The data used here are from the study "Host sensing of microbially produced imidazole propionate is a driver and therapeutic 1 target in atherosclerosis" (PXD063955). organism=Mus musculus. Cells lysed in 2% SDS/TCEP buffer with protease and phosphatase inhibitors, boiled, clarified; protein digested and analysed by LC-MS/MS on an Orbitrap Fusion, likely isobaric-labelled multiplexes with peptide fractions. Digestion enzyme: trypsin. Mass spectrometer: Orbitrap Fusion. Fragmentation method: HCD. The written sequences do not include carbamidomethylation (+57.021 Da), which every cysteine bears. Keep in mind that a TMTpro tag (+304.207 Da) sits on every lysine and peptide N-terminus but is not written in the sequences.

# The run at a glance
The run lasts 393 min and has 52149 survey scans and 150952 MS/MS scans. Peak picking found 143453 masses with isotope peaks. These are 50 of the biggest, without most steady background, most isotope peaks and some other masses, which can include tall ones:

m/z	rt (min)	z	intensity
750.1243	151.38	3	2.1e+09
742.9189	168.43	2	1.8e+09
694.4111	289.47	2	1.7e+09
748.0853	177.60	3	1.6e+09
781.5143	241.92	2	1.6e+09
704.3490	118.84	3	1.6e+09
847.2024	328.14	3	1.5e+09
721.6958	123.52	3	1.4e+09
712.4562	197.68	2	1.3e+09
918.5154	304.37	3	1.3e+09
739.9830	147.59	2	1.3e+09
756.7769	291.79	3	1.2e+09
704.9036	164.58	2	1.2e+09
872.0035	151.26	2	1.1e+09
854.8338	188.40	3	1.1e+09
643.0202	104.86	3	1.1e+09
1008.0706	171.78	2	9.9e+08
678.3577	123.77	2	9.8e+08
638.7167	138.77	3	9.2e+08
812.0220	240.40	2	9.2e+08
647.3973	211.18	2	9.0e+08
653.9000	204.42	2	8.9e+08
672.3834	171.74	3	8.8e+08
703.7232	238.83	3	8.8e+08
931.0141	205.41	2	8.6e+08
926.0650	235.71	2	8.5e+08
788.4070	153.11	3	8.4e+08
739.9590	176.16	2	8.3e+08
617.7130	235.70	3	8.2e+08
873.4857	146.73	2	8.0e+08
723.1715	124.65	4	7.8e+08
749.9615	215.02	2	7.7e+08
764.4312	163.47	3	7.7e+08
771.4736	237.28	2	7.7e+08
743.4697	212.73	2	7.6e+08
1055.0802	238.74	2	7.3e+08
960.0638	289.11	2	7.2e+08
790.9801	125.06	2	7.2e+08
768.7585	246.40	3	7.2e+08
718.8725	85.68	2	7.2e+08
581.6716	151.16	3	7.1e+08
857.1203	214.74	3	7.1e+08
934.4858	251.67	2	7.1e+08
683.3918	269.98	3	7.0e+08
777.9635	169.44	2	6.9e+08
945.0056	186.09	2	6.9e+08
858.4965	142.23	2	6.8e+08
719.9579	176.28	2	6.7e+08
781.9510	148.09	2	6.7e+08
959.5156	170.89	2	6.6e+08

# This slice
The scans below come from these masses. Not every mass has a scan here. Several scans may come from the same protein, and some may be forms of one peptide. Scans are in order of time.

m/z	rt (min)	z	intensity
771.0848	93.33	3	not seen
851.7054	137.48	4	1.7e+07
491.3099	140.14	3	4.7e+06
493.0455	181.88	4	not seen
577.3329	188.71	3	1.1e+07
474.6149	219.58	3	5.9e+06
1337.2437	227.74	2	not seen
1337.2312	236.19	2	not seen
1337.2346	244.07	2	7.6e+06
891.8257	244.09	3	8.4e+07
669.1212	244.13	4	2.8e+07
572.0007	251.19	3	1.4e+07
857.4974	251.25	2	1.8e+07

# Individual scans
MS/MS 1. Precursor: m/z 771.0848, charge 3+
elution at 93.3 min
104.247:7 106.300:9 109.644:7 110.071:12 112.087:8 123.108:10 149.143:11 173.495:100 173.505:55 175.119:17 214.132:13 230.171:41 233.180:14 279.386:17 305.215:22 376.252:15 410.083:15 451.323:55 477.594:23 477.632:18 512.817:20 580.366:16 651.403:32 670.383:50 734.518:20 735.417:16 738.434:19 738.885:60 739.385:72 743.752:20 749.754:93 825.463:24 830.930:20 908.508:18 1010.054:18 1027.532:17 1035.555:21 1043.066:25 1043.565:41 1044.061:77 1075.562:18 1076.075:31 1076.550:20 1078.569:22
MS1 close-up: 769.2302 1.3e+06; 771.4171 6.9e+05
Proposed peptide: AKESWEM(+15.99)SSAEK
Chance of being right: 99%
Other possibilities: n/a
Labelled peaks:
y1	451.323
y2	580.366
y3	651.403
y4	738.434
y5	825.463
b1	376.252
b4^2+	512.817
b6^2+	670.383
b9^2+	830.930
y6-CH4SO	908.508
p-CH4SO^3+	749.754
intact tag	305.215

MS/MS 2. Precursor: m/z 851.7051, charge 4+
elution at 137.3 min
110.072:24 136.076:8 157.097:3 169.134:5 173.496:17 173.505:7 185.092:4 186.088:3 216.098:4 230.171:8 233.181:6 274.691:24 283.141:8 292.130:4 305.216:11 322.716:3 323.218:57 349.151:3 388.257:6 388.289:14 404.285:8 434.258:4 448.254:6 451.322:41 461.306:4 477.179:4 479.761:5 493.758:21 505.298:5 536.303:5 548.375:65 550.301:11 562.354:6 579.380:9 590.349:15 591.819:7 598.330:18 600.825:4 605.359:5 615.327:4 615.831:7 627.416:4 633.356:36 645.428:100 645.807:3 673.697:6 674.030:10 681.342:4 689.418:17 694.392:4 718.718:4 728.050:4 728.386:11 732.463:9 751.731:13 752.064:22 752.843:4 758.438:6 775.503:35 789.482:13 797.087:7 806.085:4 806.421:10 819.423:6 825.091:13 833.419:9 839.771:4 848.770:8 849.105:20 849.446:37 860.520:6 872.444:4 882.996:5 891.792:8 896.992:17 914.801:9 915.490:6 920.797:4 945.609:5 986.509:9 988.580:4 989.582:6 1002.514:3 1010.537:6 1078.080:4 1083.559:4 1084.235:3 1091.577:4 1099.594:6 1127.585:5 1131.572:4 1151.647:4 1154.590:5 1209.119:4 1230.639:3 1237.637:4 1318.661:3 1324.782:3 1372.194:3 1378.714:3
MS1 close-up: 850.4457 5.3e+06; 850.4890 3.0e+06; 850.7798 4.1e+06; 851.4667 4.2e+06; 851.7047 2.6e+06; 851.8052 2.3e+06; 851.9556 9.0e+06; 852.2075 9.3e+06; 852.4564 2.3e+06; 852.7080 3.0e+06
Proposed peptide: VGEVCHITCKPEYAYGAAGSPPK
Chance of being right: 99%
Other possibilities: n/a
Labelled peaks:
y1	451.322
y2	548.375
y2^2+	274.691
y3	645.428
y3^2+	323.218
y4	732.463
y5	789.482
y6	860.520
y8	988.580
y9	1151.647
y13^2+	806.421
b1	404.285
b2	461.306
b3	590.349
b4	689.418
b5	849.446
b6	986.509
b6^2+	493.758
b7	1099.594
b7^2+	550.301
b8^2+	600.825
b10^2+	896.992
b10^3+	598.330
b12^3+	673.697
b13^2+	1091.577
b13^3+	728.050
b14^3+	751.731
b15^3+	806.085
b16^3+	825.091
b17^3+	848.770
b18^3+	872.444
y3-H2O	627.416
b8-H2O^2+	591.819
a3	562.354
internal SP-CO	157.097
internal SP	185.092
internal AGS	216.098
internal AYG	292.130
internal TCK	694.392
H immonium	110.072
Y immonium	136.076
intact tag	305.216
b12^3+ iso1	674.030
b14^3+ iso1	752.064
b17^3+ iso1	849.105

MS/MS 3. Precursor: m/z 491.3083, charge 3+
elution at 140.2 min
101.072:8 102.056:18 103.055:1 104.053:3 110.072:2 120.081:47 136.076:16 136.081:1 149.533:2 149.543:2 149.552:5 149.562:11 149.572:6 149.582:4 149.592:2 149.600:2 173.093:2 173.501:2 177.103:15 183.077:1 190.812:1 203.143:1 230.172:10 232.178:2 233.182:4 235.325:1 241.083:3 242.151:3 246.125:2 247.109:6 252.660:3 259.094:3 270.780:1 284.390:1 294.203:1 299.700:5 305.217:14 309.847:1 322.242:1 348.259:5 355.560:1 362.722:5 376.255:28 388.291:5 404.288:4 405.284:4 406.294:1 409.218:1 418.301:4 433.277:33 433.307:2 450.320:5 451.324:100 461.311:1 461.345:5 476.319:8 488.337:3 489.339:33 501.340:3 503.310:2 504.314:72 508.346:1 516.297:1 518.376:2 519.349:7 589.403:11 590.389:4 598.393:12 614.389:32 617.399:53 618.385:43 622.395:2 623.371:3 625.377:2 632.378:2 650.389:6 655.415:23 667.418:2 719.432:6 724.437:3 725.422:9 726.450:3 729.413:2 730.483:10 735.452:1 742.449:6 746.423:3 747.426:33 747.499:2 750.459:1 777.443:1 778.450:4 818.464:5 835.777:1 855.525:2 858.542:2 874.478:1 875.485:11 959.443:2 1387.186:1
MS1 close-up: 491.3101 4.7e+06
Proposed peptide: QALLQYK
Chance of being right: 99%
Other possibilities: n/a
Labelled peaks:
y1	451.324
y2	614.389
y3	742.449
y4	855.525
b1	433.277
b2	504.314
b3	617.399
b4	730.483
b5	858.542
y3-H2O	724.437
y3-NH3	725.422
a1	405.284
a2	476.319
a3	589.403
internal LQ	242.151
Q immonium	101.072
Y immonium	136.076
intact tag	305.217
Likely co-fragmented peptide: ALEEAGFK [z=3] - b2 489.339, y2 598.393, b3 618.385, y3 655.415, y4 726.450, b4 747.426, b5 818.464, b6 875.485

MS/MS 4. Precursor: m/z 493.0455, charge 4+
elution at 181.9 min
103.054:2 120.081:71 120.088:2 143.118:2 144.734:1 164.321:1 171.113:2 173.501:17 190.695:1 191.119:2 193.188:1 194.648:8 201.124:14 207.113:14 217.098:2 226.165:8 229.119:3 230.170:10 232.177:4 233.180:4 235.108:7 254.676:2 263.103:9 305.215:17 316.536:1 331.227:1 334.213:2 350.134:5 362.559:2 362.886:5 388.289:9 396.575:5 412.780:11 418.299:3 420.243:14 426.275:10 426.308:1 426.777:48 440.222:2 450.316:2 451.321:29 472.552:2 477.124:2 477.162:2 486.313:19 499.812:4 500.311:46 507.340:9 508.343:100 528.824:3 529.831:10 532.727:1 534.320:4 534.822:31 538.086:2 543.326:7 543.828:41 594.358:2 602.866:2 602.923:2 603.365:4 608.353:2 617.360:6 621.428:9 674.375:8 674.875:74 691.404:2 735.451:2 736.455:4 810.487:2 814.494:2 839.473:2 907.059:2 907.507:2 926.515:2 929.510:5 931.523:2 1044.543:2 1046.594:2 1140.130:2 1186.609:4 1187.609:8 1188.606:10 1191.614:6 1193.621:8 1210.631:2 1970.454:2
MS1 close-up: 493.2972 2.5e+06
Proposed peptide: DKFSFDLGK
Chance of being right: 99%
Other possibilities: n/a
Labelled peaks:
y1	451.321
y1^2+	226.165
y2	508.343
y2^2+	254.676
y3	621.428
y4	736.455
b1	420.243
b2^2+	426.777
b3^2+	500.311
b4^2+	543.828
b5^2+	617.360
b6^2+	674.875
b4-H2O^2+	534.822
b5-H2O^2+	608.353
internal LG-CO	143.118
internal LG	171.113
internal DL-CO	201.124
internal FS-CO	207.113
internal FS-H2O	217.098
internal DL	229.119
internal FS	235.108
internal FD	263.103
internal SFD	350.134
F immonium	120.081
intact tag	305.215

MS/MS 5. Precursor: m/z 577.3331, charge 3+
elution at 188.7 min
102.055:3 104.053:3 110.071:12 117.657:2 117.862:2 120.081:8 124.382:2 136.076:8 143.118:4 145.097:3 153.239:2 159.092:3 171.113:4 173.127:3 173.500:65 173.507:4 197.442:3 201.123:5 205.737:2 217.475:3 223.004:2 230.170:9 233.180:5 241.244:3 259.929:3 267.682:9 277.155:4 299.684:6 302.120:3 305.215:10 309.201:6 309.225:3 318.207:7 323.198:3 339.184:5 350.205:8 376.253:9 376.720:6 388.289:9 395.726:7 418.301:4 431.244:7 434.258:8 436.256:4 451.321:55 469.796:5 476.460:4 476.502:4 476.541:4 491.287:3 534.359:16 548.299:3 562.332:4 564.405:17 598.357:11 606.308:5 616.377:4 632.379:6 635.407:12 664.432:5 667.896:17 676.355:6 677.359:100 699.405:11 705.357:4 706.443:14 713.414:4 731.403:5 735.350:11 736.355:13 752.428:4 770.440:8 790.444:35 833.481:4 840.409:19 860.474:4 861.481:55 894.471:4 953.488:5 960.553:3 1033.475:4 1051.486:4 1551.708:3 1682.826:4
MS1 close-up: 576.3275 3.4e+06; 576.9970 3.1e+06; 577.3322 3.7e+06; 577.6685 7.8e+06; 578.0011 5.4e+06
Proposed peptide: AWDIAVATM(+15.99)K
Chance of being right: 99%
Other possibilities: n/a
Labelled peaks:
y1	451.321
y2	598.357
y2^2+	299.684
y3	699.405
y3^2+	350.205
y4	770.440
b1	376.253
b2	562.332
b3	677.359
b4	790.444
b5	861.481
b6	960.553
y2-CH4SO	534.359
y2-CH4SO^2+	267.682
y3-CH4SO	635.407
y3-CH4SO^2+	318.207
y4-CH4SO	706.443
y4-H2O	752.428
y4-H2O^2+	376.720
a5	833.481
internal AV-CO	143.118
internal AV	171.113
M immonium	104.053
W immonium	159.092
intact tag	305.215

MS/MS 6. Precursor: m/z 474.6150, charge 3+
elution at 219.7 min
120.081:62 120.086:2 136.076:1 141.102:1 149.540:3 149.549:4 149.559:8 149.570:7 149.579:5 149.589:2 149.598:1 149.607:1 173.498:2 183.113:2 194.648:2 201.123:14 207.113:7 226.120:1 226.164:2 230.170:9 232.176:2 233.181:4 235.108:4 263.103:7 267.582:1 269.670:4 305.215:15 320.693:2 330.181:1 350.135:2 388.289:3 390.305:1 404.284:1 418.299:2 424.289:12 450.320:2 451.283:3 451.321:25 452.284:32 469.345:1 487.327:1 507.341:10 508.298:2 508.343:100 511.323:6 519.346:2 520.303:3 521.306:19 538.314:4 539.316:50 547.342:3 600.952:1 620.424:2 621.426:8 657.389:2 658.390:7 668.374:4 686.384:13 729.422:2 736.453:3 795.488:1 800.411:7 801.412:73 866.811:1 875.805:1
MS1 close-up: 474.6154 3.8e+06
Against scan 4, the neutral mass is about 547.33 Da lighter. Recurring here: that scan's y1, y1^2+, y2, y3 and y4.
Proposed peptide: FSFDLGK
Chance of being right: 98%
Other possibilities: n/a
Labelled peaks:
y1	451.321
y1^2+	226.164
y2	508.343
y3	621.426
y4	736.453
b1	452.284
b2	539.316
b3	686.384
b4	801.412
b2-H2O	521.306
b3-H2O	668.374
a1	424.289
a2	511.323
a3	658.390
internal SF-CO	207.113
internal SF	235.108
internal FD	263.103
internal SFD	350.135
F immonium	120.081
intact tag	305.215

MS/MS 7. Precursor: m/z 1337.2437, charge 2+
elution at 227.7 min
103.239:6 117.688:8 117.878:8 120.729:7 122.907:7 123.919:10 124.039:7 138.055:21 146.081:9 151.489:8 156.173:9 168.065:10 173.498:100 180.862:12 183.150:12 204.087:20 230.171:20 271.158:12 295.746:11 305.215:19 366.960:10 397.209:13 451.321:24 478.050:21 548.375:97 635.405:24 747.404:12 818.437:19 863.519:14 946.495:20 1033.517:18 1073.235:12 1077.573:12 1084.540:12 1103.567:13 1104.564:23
Proposed peptide: AAENGAQSAPLPLEGVDISPK as its M+1 isotope
Chance of being right: 90%
Other possibilities: n/a
Labelled peaks:
y1	451.321
y2	548.375
y3	635.405
y5	863.519
b5	747.404
b6	818.437
b7	946.495
b9	1104.564
internal PLEG	397.209
intact tag	305.215

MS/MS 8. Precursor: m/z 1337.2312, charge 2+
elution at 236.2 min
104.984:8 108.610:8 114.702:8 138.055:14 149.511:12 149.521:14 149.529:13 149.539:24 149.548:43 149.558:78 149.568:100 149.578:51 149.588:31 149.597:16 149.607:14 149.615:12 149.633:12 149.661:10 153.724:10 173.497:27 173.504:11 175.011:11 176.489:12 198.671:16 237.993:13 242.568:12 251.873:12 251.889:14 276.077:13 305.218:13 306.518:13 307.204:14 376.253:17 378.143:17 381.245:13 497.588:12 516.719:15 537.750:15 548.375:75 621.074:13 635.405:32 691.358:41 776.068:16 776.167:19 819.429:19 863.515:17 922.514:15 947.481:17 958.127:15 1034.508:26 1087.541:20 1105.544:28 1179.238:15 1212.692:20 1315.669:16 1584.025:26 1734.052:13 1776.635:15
Proposed peptide: AAEN(+0.98)GAQSAPLPLEGVDISPK
Chance of being right: 98%
Other possibilities: n/a
Labelled peaks:
y2	548.375
y3	635.405
y5	863.515
b1	376.253
b4	691.358
b6	819.429
b7	947.481
b8	1034.508
b9	1105.544
b11	1315.669
b9-H2O	1087.541
intact tag	305.218

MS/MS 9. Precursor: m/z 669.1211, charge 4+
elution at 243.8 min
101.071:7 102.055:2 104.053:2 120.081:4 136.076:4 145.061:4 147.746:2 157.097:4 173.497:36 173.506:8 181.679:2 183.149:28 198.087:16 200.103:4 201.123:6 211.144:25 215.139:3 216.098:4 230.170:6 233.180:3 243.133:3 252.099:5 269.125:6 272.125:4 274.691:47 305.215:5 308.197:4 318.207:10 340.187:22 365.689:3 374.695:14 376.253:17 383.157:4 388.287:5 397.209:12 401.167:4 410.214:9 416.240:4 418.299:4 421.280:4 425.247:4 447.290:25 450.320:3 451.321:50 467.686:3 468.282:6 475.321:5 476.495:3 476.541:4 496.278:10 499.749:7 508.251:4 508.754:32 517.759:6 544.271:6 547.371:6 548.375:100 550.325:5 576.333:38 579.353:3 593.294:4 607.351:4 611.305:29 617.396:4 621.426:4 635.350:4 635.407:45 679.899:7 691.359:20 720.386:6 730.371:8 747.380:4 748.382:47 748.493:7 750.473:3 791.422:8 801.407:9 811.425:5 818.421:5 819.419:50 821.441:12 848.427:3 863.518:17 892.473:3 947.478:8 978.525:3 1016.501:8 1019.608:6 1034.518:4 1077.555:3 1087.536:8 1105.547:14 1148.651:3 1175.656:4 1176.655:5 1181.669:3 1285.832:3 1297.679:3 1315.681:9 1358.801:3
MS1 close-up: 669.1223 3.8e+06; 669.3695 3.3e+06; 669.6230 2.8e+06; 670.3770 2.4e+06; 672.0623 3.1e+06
Same neutral mass as scan 8, at another charge, but 8 min later. The peaks in common include scan 8's b6, b7, b8, b9, b11, y2, y3 and y5.
Proposed peptide: AAEN(+0.98)GAQSAPLPLEGVDISPK
Chance of being right: 99%
Other possibilities: n/a
Labelled peaks:
y1	451.321
y2	548.375
y2^2+	274.691
y3	635.407
y3^2+	318.207
y4	748.493
y5	863.518
y7	1019.608
y8	1148.651
y10	1358.801
y10^2+	679.899
b1	376.253
b2	447.290
b3	576.333
b4	691.359
b5	748.382
b6	819.419
b7	947.478
b8	1034.518
b9	1105.547
b11	1315.681
y3-H2O	617.396
b5-H2O	730.371
b6-H2O	801.407
b8-H2O	1016.501
b9-H2O	1087.536
b11-H2O	1297.679
a5	720.386
a6	791.422
a9	1077.555
internal GV	157.097
internal PL-CO	183.149
internal QS-H2O	198.087
internal AQ	200.103
internal IS	201.123
internal PL	211.144
internal LE-CO	215.139
internal QS	216.098
internal LE	243.133
internal GVD	272.125
internal PLP	308.197
internal PLE	340.187
internal PLEG	397.209
internal EGVD	401.167
internal PLPL	421.280
internal PLEGV	496.278
internal PLPLE	550.325
internal PLPLEG	607.351
internal PLEGVD	611.305
Q immonium	101.071
E immonium	102.055
intact tag	305.215

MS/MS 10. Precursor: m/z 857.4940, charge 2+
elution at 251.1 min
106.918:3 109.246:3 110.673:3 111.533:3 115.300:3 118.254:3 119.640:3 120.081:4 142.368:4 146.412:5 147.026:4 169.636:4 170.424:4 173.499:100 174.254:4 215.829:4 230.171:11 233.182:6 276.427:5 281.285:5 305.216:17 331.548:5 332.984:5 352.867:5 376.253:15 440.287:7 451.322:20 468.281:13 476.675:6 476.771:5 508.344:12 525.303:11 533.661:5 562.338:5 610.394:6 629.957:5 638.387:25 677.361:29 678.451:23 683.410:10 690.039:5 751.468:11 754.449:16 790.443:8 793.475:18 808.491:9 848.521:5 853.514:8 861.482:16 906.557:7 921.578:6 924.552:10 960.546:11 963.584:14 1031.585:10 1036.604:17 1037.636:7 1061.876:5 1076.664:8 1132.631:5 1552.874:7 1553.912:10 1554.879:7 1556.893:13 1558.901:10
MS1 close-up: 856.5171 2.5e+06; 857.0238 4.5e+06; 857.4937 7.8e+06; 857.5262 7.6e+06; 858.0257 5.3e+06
Against scan 5, this peptide measures about 16.00 Da lighter. Recurring here: scan 5's b1, b2, b3, b4, b5, b6 and y1. Moved by the same mass: that scan's y3 to 683.410, y4 to 754.449.
Proposed peptide: AWDIAVATMK
Chance of being right: 99%
Other possibilities: n/a
Labelled peaks:
y1	451.322
y3	683.410
y4	754.449
y5	853.514
y6	924.552
y7	1037.636
b1	376.253
b2	562.338
b3	677.361
b4	790.443
b5	861.482
b6	960.546
b7	1031.585
b8	1132.631
intact tag	305.216

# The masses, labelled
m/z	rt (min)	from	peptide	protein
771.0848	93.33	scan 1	AKESWEM(+15.99)SSAEK	Fkbp4
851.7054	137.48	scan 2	VGEVCHITCKPEYAYGAAGSPPK	Fkbp4
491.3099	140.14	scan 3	QALLQYK	Fkbp4
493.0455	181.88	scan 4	DKFSFDLGK	Fkbp4
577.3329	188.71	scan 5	AWDIAVATM(+15.99)K	Fkbp4
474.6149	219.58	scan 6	FSFDLGK	Fkbp4
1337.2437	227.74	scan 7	AAENGAQSAPLPLEGVDISPK as its M+1 isotope	Fkbp4
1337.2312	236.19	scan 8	AAEN(+0.98)GAQSAPLPLEGVDISPK	Fkbp4
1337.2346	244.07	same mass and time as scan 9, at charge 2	AAEN(+0.98)GAQSAPLPLEGVDISPK	Fkbp4
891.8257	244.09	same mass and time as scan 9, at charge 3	AAEN(+0.98)GAQSAPLPLEGVDISPK	Fkbp4
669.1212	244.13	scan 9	AAEN(+0.98)GAQSAPLPLEGVDISPK	Fkbp4
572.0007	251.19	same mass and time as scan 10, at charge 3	AWDIAVATMK	Fkbp4
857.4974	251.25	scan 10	AWDIAVATMK	Fkbp4

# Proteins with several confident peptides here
- Scans 1, 2, 3, 4, 5, 6, 7, 8, 9 and 10: 7 peptides of Peptidyl-prolyl cis-trans isomerase FKBP4 (Fkbp4, P30416). These scans cover residues 8-28, 75-83, 89-121, 255-266 and 288-294 of its 458 residues.